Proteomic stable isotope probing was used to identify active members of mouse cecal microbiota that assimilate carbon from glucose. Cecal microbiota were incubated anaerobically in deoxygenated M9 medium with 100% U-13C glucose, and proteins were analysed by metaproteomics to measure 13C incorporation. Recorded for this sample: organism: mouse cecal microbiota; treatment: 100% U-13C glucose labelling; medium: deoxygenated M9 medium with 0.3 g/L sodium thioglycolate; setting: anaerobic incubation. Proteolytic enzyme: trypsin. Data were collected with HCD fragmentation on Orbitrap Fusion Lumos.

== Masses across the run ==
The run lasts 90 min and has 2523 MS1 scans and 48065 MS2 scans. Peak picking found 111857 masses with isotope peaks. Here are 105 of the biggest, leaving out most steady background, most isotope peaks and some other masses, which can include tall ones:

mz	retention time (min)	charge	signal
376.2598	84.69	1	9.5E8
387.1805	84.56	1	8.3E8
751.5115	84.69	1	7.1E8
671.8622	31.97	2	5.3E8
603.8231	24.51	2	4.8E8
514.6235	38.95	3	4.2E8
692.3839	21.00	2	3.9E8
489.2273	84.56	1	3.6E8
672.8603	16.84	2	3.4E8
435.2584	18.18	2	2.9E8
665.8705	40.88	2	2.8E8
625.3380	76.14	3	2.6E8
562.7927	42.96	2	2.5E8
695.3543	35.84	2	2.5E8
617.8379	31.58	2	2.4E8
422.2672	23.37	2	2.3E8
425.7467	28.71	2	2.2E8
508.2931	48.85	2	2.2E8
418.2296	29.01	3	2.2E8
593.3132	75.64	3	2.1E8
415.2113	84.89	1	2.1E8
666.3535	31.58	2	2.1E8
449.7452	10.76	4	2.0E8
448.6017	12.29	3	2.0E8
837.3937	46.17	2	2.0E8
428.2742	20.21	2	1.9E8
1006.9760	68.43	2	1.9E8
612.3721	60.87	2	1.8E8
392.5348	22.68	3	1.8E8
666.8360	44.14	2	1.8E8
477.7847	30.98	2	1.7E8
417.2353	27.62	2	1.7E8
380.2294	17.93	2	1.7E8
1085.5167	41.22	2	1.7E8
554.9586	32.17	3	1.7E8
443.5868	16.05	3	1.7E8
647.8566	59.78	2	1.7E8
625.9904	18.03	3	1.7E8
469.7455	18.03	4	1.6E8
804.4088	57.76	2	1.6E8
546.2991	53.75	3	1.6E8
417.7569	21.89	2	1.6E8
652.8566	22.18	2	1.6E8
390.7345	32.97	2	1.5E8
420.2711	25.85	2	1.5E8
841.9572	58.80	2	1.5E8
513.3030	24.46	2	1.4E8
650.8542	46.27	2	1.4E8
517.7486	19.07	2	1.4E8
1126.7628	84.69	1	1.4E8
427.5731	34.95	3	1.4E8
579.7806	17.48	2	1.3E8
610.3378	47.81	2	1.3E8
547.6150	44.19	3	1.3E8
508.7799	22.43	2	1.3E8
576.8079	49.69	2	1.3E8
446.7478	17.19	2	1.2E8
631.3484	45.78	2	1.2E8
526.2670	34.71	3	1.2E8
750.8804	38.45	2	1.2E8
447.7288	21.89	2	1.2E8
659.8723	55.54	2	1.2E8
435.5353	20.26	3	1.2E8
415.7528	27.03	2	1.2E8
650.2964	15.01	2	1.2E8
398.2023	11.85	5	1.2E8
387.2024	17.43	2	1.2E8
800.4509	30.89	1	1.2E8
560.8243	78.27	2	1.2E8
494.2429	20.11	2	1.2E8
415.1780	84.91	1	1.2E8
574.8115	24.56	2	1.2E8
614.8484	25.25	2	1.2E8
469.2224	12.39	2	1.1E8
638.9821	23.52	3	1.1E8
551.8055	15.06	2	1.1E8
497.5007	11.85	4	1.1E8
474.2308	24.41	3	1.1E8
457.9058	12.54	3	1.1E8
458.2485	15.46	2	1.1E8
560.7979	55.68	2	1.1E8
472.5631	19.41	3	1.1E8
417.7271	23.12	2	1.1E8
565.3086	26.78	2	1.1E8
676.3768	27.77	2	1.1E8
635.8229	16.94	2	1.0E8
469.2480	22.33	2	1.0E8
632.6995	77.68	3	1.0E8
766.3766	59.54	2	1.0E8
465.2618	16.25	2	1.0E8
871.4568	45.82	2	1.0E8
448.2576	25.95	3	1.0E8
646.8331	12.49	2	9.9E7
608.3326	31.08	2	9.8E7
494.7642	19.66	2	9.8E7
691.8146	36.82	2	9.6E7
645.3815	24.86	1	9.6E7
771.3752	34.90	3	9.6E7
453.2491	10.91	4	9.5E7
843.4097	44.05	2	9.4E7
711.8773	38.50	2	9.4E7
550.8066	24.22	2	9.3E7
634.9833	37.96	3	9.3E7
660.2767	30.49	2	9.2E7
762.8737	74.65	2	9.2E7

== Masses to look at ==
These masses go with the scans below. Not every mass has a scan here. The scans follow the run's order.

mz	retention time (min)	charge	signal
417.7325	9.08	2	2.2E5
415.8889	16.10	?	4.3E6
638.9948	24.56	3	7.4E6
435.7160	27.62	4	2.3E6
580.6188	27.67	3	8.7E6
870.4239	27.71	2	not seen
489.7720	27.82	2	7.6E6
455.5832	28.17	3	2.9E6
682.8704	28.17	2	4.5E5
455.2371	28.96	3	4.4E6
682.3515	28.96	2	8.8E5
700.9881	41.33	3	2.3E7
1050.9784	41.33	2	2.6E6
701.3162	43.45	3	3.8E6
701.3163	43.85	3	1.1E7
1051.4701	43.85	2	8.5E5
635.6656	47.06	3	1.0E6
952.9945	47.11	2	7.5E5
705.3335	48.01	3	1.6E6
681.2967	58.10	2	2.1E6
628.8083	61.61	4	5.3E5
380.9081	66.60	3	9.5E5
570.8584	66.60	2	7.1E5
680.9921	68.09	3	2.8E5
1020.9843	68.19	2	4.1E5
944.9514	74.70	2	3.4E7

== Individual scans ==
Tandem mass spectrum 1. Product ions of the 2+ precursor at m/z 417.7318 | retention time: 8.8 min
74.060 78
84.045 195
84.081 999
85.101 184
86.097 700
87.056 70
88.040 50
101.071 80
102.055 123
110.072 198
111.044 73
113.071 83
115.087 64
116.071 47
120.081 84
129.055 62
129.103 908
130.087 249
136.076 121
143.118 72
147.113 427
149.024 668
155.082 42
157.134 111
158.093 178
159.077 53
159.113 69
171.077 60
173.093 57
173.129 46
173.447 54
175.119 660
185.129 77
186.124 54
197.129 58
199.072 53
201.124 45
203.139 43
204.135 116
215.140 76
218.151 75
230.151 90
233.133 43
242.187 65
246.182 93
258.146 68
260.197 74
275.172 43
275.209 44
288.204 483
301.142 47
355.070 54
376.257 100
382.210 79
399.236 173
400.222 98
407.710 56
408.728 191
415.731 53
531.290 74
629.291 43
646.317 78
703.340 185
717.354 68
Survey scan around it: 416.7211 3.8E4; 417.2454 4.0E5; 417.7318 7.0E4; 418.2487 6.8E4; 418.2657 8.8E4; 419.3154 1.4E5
Fragment assignments: none made
Potential peptides: no reliable match

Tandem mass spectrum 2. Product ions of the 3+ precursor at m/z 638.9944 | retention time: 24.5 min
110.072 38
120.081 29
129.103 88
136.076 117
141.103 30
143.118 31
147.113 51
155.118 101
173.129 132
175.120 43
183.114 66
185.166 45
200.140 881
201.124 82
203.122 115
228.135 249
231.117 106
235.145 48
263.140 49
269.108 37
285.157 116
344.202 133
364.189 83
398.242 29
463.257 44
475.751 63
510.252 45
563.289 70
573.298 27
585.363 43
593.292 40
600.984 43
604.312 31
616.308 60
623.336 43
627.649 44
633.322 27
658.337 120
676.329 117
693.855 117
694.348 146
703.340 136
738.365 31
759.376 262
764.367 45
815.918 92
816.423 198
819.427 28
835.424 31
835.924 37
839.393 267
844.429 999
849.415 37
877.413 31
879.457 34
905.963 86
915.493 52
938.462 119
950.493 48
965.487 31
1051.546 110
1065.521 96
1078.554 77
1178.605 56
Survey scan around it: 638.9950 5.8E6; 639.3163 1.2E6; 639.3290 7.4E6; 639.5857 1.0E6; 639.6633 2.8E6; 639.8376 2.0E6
Fragment assignments: 175.120 -> y1 +R; 593.292 -> y5; 879.457 -> y8 +GKT; 950.493 -> y9 +A; 475.751 -> y9++; 1065.521 -> y10 +D; 1178.605 -> y11 +I; 658.337 -> y12++ +H; 693.855 -> y13++ +A; 759.376 -> y14++ +M; 815.918 -> y15++ +I; 844.429 -> y16++ +G; 563.289 -> y16+++; 600.984 -> y17+++ +I; 228.135 -> b2 +NI; 285.157 -> b3 +G; 398.242 -> b4 +I; 965.487 -> b9; 676.329 -> y6-H2O; 835.424 -> y16-H2O++; 510.252 -> b10-NH3++; 200.140 -> a2; 633.322 -> precursor-NH3+++; 110.072 -> imm. H; 835.924 -> y16-H2O++ iso1
Potential peptides: {"NIGIMAHIDAGKTTTSER": "99%"}

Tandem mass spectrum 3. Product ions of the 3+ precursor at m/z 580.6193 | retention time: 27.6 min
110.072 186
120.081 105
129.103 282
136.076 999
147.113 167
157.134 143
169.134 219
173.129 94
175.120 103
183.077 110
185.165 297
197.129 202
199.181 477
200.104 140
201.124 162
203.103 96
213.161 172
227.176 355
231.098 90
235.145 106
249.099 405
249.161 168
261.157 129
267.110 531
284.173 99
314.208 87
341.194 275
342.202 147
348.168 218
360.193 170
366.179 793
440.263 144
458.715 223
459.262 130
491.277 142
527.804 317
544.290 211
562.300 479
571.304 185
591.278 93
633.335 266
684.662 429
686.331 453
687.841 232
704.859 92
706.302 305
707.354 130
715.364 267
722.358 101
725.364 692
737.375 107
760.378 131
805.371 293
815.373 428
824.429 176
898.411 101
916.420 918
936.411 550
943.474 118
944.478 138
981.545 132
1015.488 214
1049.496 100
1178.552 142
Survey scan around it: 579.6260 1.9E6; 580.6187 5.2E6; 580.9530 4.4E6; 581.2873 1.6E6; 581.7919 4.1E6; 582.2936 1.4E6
Fragment assignments: 147.113 -> y1 +K; 284.173 -> y2 +H; 341.194 -> y3 +G; 440.263 -> y4 +V; 571.304 -> y5 +M; 686.331 -> y6 +D; 815.373 -> y7 +E; 916.420 -> y8 +T; 458.715 -> y8++; 1015.488 -> y9 +V; 1178.552 -> y10 +Y; 687.841 -> y12++ +PV; 737.375 -> y13++ +V; 267.110 -> b2 +EH; 366.179 -> b3 +V; 562.300 -> b5 +PV; 725.364 -> b6 +Y; 824.429 -> b7 +V; 129.103 -> y1-H2O; 898.411 -> y8-H2O; 249.099 -> b2-H2O; 348.168 -> b3-H2O; 544.290 -> b5-H2O; 707.354 -> b6-H2O; 169.134 -> VP-CO internal; 173.129 -> VT-CO internal; 197.129 -> VP internal; 201.124 -> VT internal; 203.103 -> TE-CO internal; 231.098 -> TE internal; 360.193 -> PVY internal; 459.262 -> VPVY internal; 110.072 -> imm. H; 136.076 -> imm. Y
Potential peptides: {"EHVPVYVTEDMVGHK": "99%"}

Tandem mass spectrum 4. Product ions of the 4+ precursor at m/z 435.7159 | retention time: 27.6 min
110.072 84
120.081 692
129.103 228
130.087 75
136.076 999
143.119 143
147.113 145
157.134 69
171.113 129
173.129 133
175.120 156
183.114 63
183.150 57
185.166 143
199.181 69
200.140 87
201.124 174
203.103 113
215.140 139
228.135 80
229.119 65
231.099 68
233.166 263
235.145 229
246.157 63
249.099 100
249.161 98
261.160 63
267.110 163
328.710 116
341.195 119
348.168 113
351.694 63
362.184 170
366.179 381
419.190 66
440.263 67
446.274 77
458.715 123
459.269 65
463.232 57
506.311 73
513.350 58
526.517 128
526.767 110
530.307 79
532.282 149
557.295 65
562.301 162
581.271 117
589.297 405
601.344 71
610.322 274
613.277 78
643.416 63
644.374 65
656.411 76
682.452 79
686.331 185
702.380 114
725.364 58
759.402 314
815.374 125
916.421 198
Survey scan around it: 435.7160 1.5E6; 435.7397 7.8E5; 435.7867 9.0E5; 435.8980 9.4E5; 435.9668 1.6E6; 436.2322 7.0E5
The same neutral mass as scan 3, at another charge and at about the same time. The peaks in common include that scan's b6, y1, y3, y4, y6, y7, y8 and y8++.
Fragment assignments: 147.113 -> y1 +K; 341.195 -> y3 +GH; 440.263 -> y4 +V; 686.331 -> y6 +DM; 815.374 -> y7 +E; 916.421 -> y8 +T; 458.715 -> y8++; 267.110 -> b2 +EH; 366.179 -> b3 +V; 463.232 -> b4 +P; 562.301 -> b5 +V; 725.364 -> b6 +Y; 129.103 -> y1-H2O; 130.087 -> y1-NH3; 581.271 -> y10-NH3++; 249.099 -> b2-H2O; 348.168 -> b3-H2O; 110.072 -> imm. H; 136.076 -> imm. Y
Potential peptides: {"EHVPVYVTEDMVGHK": "99%"}

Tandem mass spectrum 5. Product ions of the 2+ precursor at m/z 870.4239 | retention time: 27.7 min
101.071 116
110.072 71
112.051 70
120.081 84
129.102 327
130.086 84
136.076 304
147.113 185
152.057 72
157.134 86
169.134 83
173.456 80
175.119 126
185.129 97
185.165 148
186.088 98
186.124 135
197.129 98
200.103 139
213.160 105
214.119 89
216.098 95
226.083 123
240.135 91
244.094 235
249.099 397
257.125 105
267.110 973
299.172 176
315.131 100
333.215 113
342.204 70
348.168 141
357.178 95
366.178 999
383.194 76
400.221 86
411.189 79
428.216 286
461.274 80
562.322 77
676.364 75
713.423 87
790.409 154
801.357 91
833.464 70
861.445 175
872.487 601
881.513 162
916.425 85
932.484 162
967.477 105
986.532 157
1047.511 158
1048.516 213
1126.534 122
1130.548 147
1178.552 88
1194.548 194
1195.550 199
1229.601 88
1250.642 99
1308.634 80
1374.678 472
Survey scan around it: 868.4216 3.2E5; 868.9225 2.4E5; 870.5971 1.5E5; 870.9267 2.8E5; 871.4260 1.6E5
Same neutral mass as scan 4, in a different charge state and at about the same time. Shared peaks include that scan's b2, b3, y1 and y8.
Fragment assignments: 147.113 -> y1 +K; 916.425 -> y8; 1178.552 -> y10 +YV; 1374.678 -> y12 +PV; 267.110 -> b2 +EH; 366.178 -> b3 +V; 129.102 -> y1-H2O; 130.086 -> y1-NH3; 249.099 -> b2-H2O; 348.168 -> b3-H2O; 110.072 -> imm. H; 136.076 -> imm. Y
Potential peptides: {"EHVPVYVTEDMVGHK": "90%"}

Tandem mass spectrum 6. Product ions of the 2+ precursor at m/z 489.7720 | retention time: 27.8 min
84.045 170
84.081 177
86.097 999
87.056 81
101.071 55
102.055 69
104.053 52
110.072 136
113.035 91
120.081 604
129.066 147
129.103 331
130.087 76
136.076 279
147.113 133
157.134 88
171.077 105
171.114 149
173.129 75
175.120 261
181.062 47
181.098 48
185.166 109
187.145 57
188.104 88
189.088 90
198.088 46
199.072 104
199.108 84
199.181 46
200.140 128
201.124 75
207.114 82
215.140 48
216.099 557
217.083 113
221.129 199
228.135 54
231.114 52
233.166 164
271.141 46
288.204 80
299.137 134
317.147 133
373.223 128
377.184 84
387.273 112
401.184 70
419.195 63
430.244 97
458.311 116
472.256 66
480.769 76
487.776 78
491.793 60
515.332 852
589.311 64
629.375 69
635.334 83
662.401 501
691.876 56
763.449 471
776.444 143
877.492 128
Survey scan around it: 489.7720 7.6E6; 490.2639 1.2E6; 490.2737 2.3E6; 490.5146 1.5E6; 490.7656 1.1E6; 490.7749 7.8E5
Fragment assignments: 175.120 -> y1 +R; 288.204 -> y2 +L; 387.273 -> y3 +V; 458.311 -> y4 +A; 515.332 -> y5 +G; 662.401 -> y6 +F; 763.449 -> y7 +T; 877.492 -> y8 +N; 216.099 -> b2 +TN; 317.147 -> b3 +T; 373.223 -> y7-H2O++; 430.244 -> y8-H2O++; 198.088 -> b2-H2O; 199.072 -> b2-NH3; 299.137 -> b3-H2O; 188.104 -> a2; 480.769 -> precursor-H2O++; 101.071 -> GA-CO internal; 129.066 -> GA internal; 171.114 -> AV internal; 228.135 -> GAV internal; 377.184 -> TFGA internal; 86.097 -> imm. L/I; 87.056 -> imm. N; 120.081 -> imm. F
Potential peptides: {"TNTFGAVLR": "99%"}

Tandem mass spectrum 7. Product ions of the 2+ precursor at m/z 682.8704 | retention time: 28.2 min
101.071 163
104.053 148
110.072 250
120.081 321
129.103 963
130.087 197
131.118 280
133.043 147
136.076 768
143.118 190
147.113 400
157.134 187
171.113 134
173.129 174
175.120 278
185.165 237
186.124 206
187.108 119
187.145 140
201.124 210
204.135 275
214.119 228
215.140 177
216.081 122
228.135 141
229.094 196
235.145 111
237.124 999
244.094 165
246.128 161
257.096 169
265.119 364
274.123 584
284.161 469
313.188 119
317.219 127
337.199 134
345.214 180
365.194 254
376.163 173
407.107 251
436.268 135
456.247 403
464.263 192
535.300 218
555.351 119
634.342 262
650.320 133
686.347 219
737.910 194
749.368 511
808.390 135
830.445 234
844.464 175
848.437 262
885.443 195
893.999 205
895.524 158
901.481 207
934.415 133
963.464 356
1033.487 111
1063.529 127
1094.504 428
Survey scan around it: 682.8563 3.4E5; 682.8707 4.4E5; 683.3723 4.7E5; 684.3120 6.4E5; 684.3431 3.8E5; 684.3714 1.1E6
Fragment assignments: 147.113 -> y1 +K; 204.135 -> y2 +G; 317.219 -> y3 +I; 830.445 -> y8; 901.481 -> y9 +A; 228.135 -> b3 +VGA; 365.194 -> b4 +H; 464.263 -> b5 +V; 535.300 -> b6 +A; 130.087 -> y1-NH3; 186.124 -> y2-H2O; 187.108 -> y2-NH3; 129.103 -> a2; 337.199 -> a4; 436.268 -> a5; 104.053 -> imm. M; 110.072 -> imm. H
Potential peptides: {"VGAHVAPGDIMIGK": "99%"}

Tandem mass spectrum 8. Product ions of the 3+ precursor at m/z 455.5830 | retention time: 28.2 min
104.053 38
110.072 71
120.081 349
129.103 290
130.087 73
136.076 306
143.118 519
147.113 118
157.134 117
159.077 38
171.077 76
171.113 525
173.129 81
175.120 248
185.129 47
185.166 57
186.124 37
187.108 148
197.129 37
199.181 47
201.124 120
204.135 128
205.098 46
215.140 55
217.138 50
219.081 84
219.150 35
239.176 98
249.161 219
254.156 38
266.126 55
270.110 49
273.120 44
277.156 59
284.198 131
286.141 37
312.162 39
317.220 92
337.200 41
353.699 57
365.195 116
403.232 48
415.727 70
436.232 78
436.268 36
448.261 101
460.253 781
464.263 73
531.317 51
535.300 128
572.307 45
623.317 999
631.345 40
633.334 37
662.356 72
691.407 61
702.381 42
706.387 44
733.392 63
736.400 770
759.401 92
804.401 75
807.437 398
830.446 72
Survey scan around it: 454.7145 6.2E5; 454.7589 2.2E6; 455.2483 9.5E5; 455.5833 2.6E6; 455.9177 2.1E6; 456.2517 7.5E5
The same neutral mass as scan 7, at another charge and at about the same time. Recurring here: that scan's b4, b5, b6, y1, y2, y3 and y8.
Fragment assignments: 147.113 -> y1 +K; 204.135 -> y2 +G; 317.220 -> y3 +I; 448.261 -> y4 +M; 733.392 -> y7 +GDI; 830.446 -> y8 +P; 415.727 -> y8++; 633.334 -> y13++; 365.195 -> b4; 464.263 -> b5 +V; 535.300 -> b6 +A; 804.401 -> b9 +PGD; 130.087 -> y1-NH3; 186.124 -> y2-H2O; 187.108 -> y2-NH3; 572.307 -> b12-H2O++; 129.103 -> a2; 337.200 -> a4; 436.268 -> a5; 104.053 -> imm. M; 110.072 -> imm. H
Potential peptides: {"VGAHVAPGDIMIGK": "99%"}

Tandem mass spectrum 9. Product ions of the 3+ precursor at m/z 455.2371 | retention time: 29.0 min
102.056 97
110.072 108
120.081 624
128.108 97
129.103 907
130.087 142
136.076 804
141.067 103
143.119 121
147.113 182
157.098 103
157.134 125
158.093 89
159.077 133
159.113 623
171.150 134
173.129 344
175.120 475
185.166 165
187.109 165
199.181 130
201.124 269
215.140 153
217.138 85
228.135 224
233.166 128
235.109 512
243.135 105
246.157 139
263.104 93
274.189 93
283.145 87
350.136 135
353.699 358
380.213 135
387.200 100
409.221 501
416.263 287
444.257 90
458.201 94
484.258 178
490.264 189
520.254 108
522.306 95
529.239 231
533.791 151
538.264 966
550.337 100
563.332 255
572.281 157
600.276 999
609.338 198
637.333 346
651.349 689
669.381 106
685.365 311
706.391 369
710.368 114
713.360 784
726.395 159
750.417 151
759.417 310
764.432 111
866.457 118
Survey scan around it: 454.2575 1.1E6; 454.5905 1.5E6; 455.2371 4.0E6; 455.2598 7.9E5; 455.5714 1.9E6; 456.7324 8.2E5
Fragment assignments: 175.120 -> y1 +R; 246.157 -> y2 +A; 409.221 -> y3 +Y; 538.264 -> y4 +E; 651.349 -> y5 +L; 764.432 -> y6 +L; 458.201 -> b4; 529.239 -> b5 +A; 600.276 -> b6 +A; 713.360 -> b7 +L; 158.093 -> y1-NH3; 520.254 -> y4-H2O; 102.056 -> a1; 572.281 -> a6; 685.365 -> a7; 136.076 -> imm. Y
Potential peptides: {"ERGDAALLEYAR": "99%"}

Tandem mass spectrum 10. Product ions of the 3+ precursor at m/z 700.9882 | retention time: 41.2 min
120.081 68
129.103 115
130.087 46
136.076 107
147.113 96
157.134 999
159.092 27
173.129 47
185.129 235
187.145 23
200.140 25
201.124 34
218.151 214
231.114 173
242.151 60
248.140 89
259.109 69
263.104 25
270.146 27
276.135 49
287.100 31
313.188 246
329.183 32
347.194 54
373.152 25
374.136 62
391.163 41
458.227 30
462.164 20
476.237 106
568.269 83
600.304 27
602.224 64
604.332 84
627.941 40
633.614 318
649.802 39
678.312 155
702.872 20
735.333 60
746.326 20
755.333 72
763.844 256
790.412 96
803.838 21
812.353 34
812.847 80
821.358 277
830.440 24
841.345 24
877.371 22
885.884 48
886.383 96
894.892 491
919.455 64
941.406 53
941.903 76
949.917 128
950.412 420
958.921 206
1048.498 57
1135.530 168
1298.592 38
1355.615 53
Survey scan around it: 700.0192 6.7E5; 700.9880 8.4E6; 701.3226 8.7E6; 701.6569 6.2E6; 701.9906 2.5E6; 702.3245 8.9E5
Fragment assignments: 147.113 -> y1 +K; 218.151 -> y2 +A; 347.194 -> y3 +E; 476.237 -> y4 +E; 604.332 -> y5 +K; 790.412 -> y6 +W; 919.455 -> y7 +E; 1048.498 -> y8 +E; 1135.530 -> y9 +S; 568.269 -> y9++; 1298.592 -> y10 +Y; 649.802 -> y10++; 1355.615 -> y11 +G; 678.312 -> y11++; 735.333 -> y12++ +N; 763.844 -> y13++ +G; 821.358 -> y14++ +D; 894.892 -> y15++ +F; 958.921 -> y16++ +Q; 185.129 -> b2 +AI; 313.188 -> b3 +Q; 129.103 -> y1-H2O; 130.087 -> y1-NH3; 200.140 -> y2-H2O; 201.124 -> y2-NH3; 329.183 -> y3-H2O; 458.227 -> y4-H2O; 755.333 -> y13-NH3++; 812.353 -> y14-H2O++; 812.847 -> y14-NH3++; 885.884 -> y15-H2O++; 886.383 -> y15-NH3++; 949.917 -> y16-H2O++; 950.412 -> y16-NH3++; 157.134 -> a2; 242.151 -> IQ internal; 248.140 -> QF-CO internal; 263.104 -> FD internal; 276.135 -> QF internal; 287.100 -> DGN internal; 391.163 -> QFD internal; 120.081 -> imm. F; 136.076 -> imm. Y; 159.092 -> imm. W
Potential peptides: {"AIQFDGNGYSEEWKEEAK": "99%"}

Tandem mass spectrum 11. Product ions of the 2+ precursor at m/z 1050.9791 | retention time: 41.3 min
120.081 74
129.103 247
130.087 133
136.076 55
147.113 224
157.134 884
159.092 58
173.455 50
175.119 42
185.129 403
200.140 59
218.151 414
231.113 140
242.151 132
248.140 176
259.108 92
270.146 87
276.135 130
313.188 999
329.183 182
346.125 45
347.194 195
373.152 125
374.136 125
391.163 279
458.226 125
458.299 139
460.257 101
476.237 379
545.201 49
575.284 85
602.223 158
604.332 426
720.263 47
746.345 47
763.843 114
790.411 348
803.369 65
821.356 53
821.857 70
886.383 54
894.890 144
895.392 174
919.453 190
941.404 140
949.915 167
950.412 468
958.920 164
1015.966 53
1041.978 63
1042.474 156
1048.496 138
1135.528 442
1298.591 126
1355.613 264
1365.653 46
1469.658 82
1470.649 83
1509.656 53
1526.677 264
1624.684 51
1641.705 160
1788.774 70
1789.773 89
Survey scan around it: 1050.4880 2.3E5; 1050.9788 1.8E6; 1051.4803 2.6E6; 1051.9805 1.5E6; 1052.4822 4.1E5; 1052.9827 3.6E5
Same neutral mass as scan 10, in a different charge state and at about the same time. Shared peaks include scan 10's y8, y9, y10, y11, y13++, y14++, y15++ and y16++.
Fragment assignments: 147.113 -> y1 +K; 218.151 -> y2 +A; 347.194 -> y3 +E; 476.237 -> y4 +E; 604.332 -> y5 +K; 790.411 -> y6 +W; 919.453 -> y7 +E; 1048.496 -> y8 +E; 1135.528 -> y9 +S; 1298.591 -> y10 +Y; 1355.613 -> y11 +G; 1469.658 -> y12 +N; 1526.677 -> y13 +G; 763.843 -> y13++; 1641.705 -> y14 +D; 821.356 -> y14++; 1788.774 -> y15 +F; 894.890 -> y15++; 958.920 -> y16++ +Q; 185.129 -> b2 +AI; 313.188 -> b3 +Q; 460.257 -> b4 +F; 575.284 -> b5 +D; 746.345 -> b7 +GN; 803.369 -> b8 +G; 129.103 -> y1-H2O; 130.087 -> y1-NH3; 200.140 -> y2-H2O; 329.183 -> y3-H2O; 458.226 -> y4-H2O; 1509.656 -> y13-NH3; 1624.684 -> y14-NH3; 886.383 -> y15-NH3++; 949.915 -> y16-H2O++; 950.412 -> y16-NH3++; 157.134 -> a2; 1041.978 -> precursor-H2O++; 1042.474 -> precursor-NH3++; 242.151 -> IQ internal; 248.140 -> QF-CO internal; 276.135 -> QF internal; 346.125 -> SEE internal; 391.163 -> QFD internal; 120.081 -> imm. F; 136.076 -> imm. Y; 159.092 -> imm. W; 821.857 -> y14++ iso1; 895.392 -> y15++ iso1; 1470.649 -> y12 iso1; 1789.773 -> y15 iso1
Potential peptides: {"AIQFDGNGYSEEWKEEAK": "99%"}

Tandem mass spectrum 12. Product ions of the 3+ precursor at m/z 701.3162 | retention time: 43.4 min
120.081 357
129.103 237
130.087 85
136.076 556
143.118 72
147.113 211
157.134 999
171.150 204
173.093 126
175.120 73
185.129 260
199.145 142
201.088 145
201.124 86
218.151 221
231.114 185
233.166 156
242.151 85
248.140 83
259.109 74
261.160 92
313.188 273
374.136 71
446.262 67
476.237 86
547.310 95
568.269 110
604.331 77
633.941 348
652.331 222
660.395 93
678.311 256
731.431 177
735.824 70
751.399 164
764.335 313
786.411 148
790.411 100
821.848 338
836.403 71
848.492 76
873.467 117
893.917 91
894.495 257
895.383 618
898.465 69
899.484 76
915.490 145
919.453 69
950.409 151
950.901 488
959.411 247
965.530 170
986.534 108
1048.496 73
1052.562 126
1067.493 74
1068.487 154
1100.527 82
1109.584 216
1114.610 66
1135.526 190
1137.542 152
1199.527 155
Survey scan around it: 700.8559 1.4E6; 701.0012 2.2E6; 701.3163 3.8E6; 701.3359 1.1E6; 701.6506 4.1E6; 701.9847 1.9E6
Compared with scan 11, the neutral mass is about 0.98 Da heavier. Shared peaks include that scan's y1, y2, y4, y5, y6, y7, y8 and y9. Shifted by that mass, divided by the ion's charge: scan 11's y13++ to 764.335, y14++ to 821.848, y15++ to 895.383, y16++ to 959.411.
Fragment assignments: 147.113 -> y1 +K; 218.151 -> y2 +A; 476.237 -> y4 +EE; 604.331 -> y5 +K; 790.411 -> y6 +W; 919.453 -> y7 +E; 1048.496 -> y8 +E; 1135.526 -> y9 +S; 568.269 -> y9++; 678.311 -> y11++ +GY; 735.824 -> y12++ +N[Deamidated]; 764.335 -> y13++ +G; 821.848 -> y14++ +D; 895.383 -> y15++ +F; 959.411 -> y16++ +Q; 185.129 -> b2 +AI; 313.188 -> b3 +Q; 129.103 -> y1-H2O; 130.087 -> y1-NH3; 201.124 -> y2-NH3; 950.409 -> y16-H2O++; 950.901 -> y16-NH3++; 157.134 -> a2; 173.093 -> EA-CO internal; 201.088 -> EA internal; 242.151 -> IQ internal; 120.081 -> imm. F; 136.076 -> imm. Y
Potential peptides: {"AIQFDGN[Deamidated]GYSEEWKEEAK": "99%"}

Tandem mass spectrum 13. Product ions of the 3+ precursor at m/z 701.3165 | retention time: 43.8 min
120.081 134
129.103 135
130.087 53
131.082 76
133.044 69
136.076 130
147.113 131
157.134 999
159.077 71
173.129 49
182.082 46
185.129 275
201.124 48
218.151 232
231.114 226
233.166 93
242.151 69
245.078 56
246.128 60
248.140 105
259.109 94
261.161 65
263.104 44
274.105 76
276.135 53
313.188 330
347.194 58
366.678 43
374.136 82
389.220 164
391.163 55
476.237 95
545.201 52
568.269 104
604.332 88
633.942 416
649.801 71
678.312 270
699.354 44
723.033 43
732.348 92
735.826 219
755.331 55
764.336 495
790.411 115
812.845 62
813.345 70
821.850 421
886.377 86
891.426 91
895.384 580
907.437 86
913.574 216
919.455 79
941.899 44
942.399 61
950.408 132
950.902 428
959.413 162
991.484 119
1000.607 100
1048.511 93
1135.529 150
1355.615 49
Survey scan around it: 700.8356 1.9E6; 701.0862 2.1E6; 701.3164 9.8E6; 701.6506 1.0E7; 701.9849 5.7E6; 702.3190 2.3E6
Same precursor as scan 12 and at about the same time. Recurring here: scan 12's y9, y9++, y11++, y12++, y13++, y14++, y15++ and y16++.
Fragment assignments: 147.113 -> y1 +K; 218.151 -> y2 +A; 347.194 -> y3 +E; 476.237 -> y4 +E; 604.332 -> y5 +K; 790.411 -> y6 +W; 919.455 -> y7 +E; 1135.529 -> y9 +SE; 568.269 -> y9++; 649.801 -> y10++ +Y; 1355.615 -> y11 +G; 678.312 -> y11++; 735.826 -> y12++ +N[Deamidated]; 764.336 -> y13++ +G; 821.850 -> y14++ +D; 895.384 -> y15++ +F; 959.413 -> y16++ +Q; 185.129 -> b2 +AI; 313.188 -> b3 +Q; 129.103 -> y1-H2O; 130.087 -> y1-NH3; 201.124 -> y2-NH3; 755.331 -> y13-H2O++; 812.845 -> y14-H2O++; 886.377 -> y15-H2O++; 950.408 -> y16-H2O++; 950.902 -> y16-NH3++; 157.134 -> a2; 242.151 -> IQ internal; 248.140 -> QF-CO internal; 263.104 -> FD internal; 276.135 -> QF internal; 389.220 -> IQF internal; 391.163 -> QFD internal; 120.081 -> imm. F; 136.076 -> imm. Y; 813.345 -> y14-H2O++ iso1
Potential peptides: {"AIQFDGN[Deamidated]GYSEEWKEEAK": "99%"}

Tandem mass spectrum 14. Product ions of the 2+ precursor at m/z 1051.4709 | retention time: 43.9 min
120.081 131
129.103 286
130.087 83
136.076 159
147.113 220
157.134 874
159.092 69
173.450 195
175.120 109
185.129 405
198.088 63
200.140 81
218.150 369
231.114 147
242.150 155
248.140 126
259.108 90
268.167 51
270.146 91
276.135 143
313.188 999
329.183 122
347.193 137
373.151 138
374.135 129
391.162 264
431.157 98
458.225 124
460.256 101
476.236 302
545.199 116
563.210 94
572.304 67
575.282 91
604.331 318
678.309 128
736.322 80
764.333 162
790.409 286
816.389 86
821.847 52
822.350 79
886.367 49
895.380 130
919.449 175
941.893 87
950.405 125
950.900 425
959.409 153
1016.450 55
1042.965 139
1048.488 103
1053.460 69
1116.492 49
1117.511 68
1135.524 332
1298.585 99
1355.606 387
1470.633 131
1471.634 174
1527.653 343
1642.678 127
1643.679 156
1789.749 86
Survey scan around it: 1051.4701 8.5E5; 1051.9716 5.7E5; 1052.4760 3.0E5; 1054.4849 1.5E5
The same neutral mass as scan 13, at another charge and at about the same time. The peaks in common include that scan's y7, y9, y11, y11++, y13++, y14++, y15++ and y16++.
Fragment assignments: 147.113 -> y1 +K; 218.150 -> y2 +A; 347.193 -> y3 +E; 476.236 -> y4 +E; 604.331 -> y5 +K; 790.409 -> y6 +W; 919.449 -> y7 +E; 1048.488 -> y8 +E; 1135.524 -> y9 +S; 1298.585 -> y10 +Y; 1355.606 -> y11 +G; 678.309 -> y11++; 1470.633 -> y12 +N[Deamidated]; 1527.653 -> y13 +G; 764.333 -> y13++; 1642.678 -> y14 +D; 821.847 -> y14++; 1789.749 -> y15 +F; 895.380 -> y15++; 959.409 -> y16++ +Q; 185.129 -> b2 +AI; 313.188 -> b3 +Q; 460.256 -> b4 +F; 575.282 -> b5 +D; 129.103 -> y1-H2O; 130.087 -> y1-NH3; 200.140 -> y2-H2O; 329.183 -> y3-H2O; 458.225 -> y4-H2O; 1117.511 -> y9-H2O; 886.367 -> y15-H2O++; 950.900 -> y16-NH3++; 157.134 -> a2; 1042.965 -> precursor-NH3++; 242.150 -> IQ internal; 248.140 -> QF-CO internal; 276.135 -> QF internal; 391.162 -> QFD internal; 120.081 -> imm. F; 136.076 -> imm. Y; 159.092 -> imm. W; 822.350 -> y14++ iso1; 1471.634 -> y12 iso1; 1643.679 -> y14 iso1
Potential peptides: {"AIQFDGN[Deamidated]GYSEEWKEEAK": "99%"}

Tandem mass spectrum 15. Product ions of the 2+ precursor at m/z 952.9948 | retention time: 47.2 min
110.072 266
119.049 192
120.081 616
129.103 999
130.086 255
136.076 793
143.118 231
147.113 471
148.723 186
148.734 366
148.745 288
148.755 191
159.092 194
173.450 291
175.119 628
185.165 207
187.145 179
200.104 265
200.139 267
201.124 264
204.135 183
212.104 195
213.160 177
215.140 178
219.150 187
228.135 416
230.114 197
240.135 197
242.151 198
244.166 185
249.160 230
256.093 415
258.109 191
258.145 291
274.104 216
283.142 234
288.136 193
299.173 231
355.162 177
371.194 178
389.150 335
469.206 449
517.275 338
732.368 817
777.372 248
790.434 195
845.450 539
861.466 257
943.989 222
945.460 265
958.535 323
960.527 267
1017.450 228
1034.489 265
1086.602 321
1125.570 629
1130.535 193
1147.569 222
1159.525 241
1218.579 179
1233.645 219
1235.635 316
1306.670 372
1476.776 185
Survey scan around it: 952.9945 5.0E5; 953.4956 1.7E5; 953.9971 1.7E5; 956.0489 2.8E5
Fragment assignments: 147.113 -> y1 +K; 732.368 -> y7; 845.450 -> y8 +I; 958.535 -> y9 +I; 1235.635 -> y11 +NY; 1306.670 -> y12 +A; 1476.776 -> y14 +GL; 200.104 -> b2 +QA; 129.103 -> y1-H2O; 130.086 -> y1-NH3; 283.142 -> b3-H2O; 469.206 -> b5-NH3; 943.989 -> precursor-H2O++; 242.151 -> GLA internal; 299.173 -> QGL internal; 136.076 -> imm. Y
Potential peptides: {"QATQGLANYIIAQNGQSK": "90%"}

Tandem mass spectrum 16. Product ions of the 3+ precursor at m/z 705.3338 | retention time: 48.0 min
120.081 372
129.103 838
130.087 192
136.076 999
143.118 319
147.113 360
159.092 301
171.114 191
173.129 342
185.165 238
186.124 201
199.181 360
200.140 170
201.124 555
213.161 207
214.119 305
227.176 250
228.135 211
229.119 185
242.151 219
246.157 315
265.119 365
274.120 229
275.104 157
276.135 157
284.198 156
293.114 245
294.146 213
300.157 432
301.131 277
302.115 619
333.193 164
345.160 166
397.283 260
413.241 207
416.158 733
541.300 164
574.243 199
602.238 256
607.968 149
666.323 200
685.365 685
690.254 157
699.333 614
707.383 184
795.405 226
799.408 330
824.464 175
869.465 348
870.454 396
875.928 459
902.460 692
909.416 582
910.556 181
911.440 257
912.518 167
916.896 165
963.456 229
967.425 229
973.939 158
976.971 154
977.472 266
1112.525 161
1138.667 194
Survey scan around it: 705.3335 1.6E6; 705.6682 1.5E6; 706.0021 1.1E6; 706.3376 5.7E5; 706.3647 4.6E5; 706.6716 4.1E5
Fragment assignments: 147.113 -> y1 +K; 333.193 -> y2 +W; 795.405 -> y6; 875.928 -> y14++; 911.440 -> y15++ +A; 607.968 -> y15+++; 293.114 -> b2 +EY; 129.103 -> y1-H2O; 130.087 -> y1-NH3; 275.104 -> b2-H2O; 265.119 -> a2; 699.333 -> precursor-H2O+++; 300.157 -> AVE internal; 136.076 -> imm. Y; 159.092 -> imm. W
Potential peptides: {"EYAPKGEDWDKAVEYWK": "85%"}

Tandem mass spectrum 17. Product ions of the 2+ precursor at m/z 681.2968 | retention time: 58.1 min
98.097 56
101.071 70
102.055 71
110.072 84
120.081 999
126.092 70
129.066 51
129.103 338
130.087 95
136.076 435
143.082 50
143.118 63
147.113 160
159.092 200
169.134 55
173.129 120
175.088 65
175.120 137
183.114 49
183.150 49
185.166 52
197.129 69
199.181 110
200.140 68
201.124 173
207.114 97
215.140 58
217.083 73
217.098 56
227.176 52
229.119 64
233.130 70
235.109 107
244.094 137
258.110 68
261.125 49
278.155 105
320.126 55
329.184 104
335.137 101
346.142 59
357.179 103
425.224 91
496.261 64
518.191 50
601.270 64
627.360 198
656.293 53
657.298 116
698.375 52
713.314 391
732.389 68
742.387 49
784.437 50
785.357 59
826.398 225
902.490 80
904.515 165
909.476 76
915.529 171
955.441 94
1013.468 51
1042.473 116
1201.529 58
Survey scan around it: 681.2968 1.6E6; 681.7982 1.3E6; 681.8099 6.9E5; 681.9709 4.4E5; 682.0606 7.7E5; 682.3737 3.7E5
Fragment assignments: 147.113 -> y1 +K; 278.155 -> y2 +M; 425.224 -> y3 +F; 496.261 -> y4 +A; 656.293 -> y5 +C[Carbamidomethyl]; 713.314 -> y6 +G; 826.398 -> y7 +I; 955.441 -> y8 +E; 1042.473 -> y9 +S; 320.126 -> b3 +GDF; 129.103 -> y1-H2O; 130.087 -> y1-NH3; 261.125 -> y2-NH3; 518.191 -> b5-H2O; 102.055 -> imm. E; 120.081 -> imm. F
Potential peptides: {"GDFSEIGC[Carbamidomethyl]AFMK": "99%"}

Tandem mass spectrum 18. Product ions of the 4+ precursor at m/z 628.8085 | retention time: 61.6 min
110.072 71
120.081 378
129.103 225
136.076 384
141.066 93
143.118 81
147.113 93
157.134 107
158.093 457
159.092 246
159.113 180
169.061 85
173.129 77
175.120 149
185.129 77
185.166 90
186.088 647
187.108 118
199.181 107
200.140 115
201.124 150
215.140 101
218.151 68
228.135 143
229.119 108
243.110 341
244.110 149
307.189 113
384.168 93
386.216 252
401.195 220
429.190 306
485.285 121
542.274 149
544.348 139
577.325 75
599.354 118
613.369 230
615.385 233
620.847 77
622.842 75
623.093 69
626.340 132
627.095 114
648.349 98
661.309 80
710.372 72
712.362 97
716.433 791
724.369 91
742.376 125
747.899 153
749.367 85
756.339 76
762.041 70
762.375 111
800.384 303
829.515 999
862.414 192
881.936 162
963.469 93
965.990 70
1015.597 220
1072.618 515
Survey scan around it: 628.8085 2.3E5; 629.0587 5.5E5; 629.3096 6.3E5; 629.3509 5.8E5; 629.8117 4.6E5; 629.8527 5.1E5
Fragment assignments: 175.120 -> y1 +R; 626.340 -> y11++; 747.899 -> y14++ +GSV; 965.990 -> y17++ +YC[Carbamidomethyl]L; 762.041 -> y20+++ +DTH; 800.384 -> y21+++ +D; 229.119 -> b2 +ID; 158.093 -> y1-NH3; 201.124 -> a2; 110.072 -> imm. H; 120.081 -> imm. F; 136.076 -> imm. Y; 762.375 -> y20+++ iso1
Potential peptides: {"IDDTHYC[Carbamidomethyl]LGSVMGPHPFPTIVR": "90%"}
Probable second peptide in the scan: NAGWLTAAAALAK (2+, m/z 629.35): 147.113 -> y1; 186.088 -> b2; 218.151 -> y2; 243.110 -> b3; 429.190 -> b4; 542.274 -> b5; 544.348 -> y6; 615.385 -> y7; 716.433 -> y8; 829.515 -> y9; 1015.597 -> y10; 1072.618 -> y11

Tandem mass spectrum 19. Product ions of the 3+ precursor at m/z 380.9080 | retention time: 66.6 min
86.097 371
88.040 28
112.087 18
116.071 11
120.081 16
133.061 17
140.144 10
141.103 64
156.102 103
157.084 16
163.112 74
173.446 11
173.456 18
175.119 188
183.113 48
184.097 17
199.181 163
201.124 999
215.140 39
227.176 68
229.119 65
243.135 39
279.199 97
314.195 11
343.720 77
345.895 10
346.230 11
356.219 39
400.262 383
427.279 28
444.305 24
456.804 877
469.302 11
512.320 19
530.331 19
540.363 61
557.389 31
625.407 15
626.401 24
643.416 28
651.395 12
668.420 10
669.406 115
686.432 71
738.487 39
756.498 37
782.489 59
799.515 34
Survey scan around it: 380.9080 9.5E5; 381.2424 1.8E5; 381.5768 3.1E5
Fragment assignments: 175.119 -> y1 +R; 444.305 -> y3 +LR; 557.389 -> y4 +L; 279.199 -> y4++; 686.432 -> y5 +E; 343.720 -> y5++; 799.515 -> y6 +L; 400.262 -> y6++; 456.804 -> y7++ +I; 229.119 -> b2 +DI; 314.195 -> y2-NH3; 427.279 -> y3-NH3; 540.363 -> y4-NH3; 668.420 -> y5-H2O; 669.406 -> y5-NH3; 782.489 -> y6-NH3; 88.040 -> a1; 201.124 -> a2; 199.181 -> II-CO internal; 215.140 -> LE-CO internal; 227.176 -> II internal; 243.135 -> LE internal; 356.219 -> ILE internal; 469.302 -> IILE internal; 512.320 -> ELLR internal; 86.097 -> imm. L/I; 112.087 -> imm. R-NH3
Potential peptides: {"DIILELLRR": "95%"}

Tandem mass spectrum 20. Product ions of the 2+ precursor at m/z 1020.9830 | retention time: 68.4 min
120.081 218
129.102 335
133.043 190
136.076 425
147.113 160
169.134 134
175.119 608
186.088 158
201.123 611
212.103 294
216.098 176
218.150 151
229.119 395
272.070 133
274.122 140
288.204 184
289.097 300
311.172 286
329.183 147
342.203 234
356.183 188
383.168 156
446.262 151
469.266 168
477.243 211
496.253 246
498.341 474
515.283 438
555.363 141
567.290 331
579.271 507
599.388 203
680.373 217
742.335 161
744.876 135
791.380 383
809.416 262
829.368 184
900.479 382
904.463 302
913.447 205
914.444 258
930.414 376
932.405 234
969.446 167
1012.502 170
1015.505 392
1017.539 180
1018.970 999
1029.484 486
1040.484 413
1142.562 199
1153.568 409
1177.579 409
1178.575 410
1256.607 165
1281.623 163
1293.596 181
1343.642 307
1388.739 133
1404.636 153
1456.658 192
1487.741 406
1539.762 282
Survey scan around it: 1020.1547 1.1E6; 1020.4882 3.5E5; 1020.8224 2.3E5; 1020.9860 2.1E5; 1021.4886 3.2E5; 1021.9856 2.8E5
Fragment assignments: 175.119 -> y1 +R; 579.271 -> y4 +PFC[Carbamidomethyl]; 742.335 -> y5 +Y; 829.368 -> y6 +S; 930.414 -> y7 +T; 1029.484 -> y8 +V; 1142.562 -> y9 +I; 1256.607 -> y10 +N; 1343.642 -> y11 +S; 1539.762 -> y13 +PV; 274.122 -> b3 +AMA; 1281.623 -> b13-H2O; 311.172 -> NPV internal; 120.081 -> imm. F; 133.043 -> imm. C(cam); 136.076 -> imm. Y
Potential peptides: {"AMANNPVSNIVTSYPFC[Carbamidomethyl]R": "99%"}

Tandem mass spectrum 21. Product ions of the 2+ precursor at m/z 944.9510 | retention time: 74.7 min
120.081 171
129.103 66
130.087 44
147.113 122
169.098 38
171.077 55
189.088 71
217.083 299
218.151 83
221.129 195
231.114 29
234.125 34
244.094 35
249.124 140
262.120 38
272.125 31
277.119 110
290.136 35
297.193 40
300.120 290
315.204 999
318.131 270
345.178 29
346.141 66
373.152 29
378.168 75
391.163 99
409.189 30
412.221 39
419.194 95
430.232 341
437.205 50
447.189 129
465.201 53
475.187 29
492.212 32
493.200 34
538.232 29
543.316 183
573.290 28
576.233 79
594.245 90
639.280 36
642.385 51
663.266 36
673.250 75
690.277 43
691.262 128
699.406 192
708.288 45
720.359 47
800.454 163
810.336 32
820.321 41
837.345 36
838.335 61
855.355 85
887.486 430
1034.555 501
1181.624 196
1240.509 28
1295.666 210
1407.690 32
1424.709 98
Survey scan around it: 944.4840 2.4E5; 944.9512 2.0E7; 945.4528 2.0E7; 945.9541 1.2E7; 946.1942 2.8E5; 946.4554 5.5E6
Fragment assignments: 147.113 -> y1 +K; 218.151 -> y2 +A; 315.204 -> y3 +P; 430.232 -> y4 +D; 543.316 -> y5 +I; 642.385 -> y6 +V; 699.406 -> y7 +G; 800.454 -> y8 +T; 887.486 -> y9 +S; 1034.555 -> y10 +F; 1181.624 -> y11 +F; 1295.666 -> y12 +N; 1424.709 -> y13 +E; 217.083 -> b2 +TD; 318.131 -> b3 +T; 465.201 -> b4 +F; 594.245 -> b5 +E; 708.288 -> b6 +N; 855.355 -> b7 +F; 129.103 -> y1-H2O; 130.087 -> y1-NH3; 297.193 -> y3-H2O; 412.221 -> y4-H2O; 1407.690 -> y13-NH3; 300.120 -> b3-H2O; 447.189 -> b4-H2O; 576.233 -> b5-H2O; 690.277 -> b6-H2O; 691.262 -> b6-NH3; 837.345 -> b7-H2O; 838.335 -> b7-NH3; 189.088 -> a2; 290.136 -> a3; 437.205 -> a4; 169.098 -> PA internal; 221.129 -> TF-CO internal; 231.114 -> TF-H2O internal; 234.125 -> NF-CO internal; 244.094 -> EN internal; 249.124 -> TF internal; 262.120 -> NF internal; 277.119 -> FE internal; 345.178 -> STGV internal; 373.152 -> FEN-H2O internal; 378.168 -> TFE internal; 391.163 -> FEN internal; 409.189 -> NFF internal; 492.212 -> TFEN internal; 538.232 -> FENF internal; 120.081 -> imm. F
Potential peptides: {"TDTFENFFSTGVIDPAK": "99%"}

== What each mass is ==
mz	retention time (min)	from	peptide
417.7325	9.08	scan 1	unknown
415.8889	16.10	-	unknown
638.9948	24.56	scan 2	NIGIMAHIDAGKTTTSER
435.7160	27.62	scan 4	EHVPVYVTEDMVGHK
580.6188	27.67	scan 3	EHVPVYVTEDMVGHK
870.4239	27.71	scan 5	EHVPVYVTEDMVGHK
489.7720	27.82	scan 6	TNTFGAVLR
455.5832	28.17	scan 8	VGAHVAPGDIMIGK
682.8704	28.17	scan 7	VGAHVAPGDIMIGK
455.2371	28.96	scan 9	ERGDAALLEYAR
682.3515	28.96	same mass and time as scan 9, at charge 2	ERGDAALLEYAR
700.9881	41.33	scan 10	AIQFDGNGYSEEWKEEAK
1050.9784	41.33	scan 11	AIQFDGNGYSEEWKEEAK
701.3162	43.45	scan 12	AIQFDGN[Deamidated]GYSEEWKEEAK
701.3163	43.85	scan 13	AIQFDGN[Deamidated]GYSEEWKEEAK
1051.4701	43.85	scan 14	AIQFDGN[Deamidated]GYSEEWKEEAK
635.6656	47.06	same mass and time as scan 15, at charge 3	QATQGLANYIIAQNGQSK
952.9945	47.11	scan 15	QATQGLANYIIAQNGQSK
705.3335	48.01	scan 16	EYAPKGEDWDKAVEYWK
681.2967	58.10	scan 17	GDFSEIGC[Carbamidomethyl]AFMK
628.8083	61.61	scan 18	IDDTHYC[Carbamidomethyl]LGSVMGPHPFPTIVR
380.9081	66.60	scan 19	DIILELLRR
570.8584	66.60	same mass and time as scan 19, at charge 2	DIILELLRR
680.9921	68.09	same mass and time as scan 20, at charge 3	AMANNPVSNIVTSYPFC[Carbamidomethyl]R
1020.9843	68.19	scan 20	AMANNPVSNIVTSYPFC[Carbamidomethyl]R
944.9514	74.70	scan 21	TDTFENFFSTGVIDPAK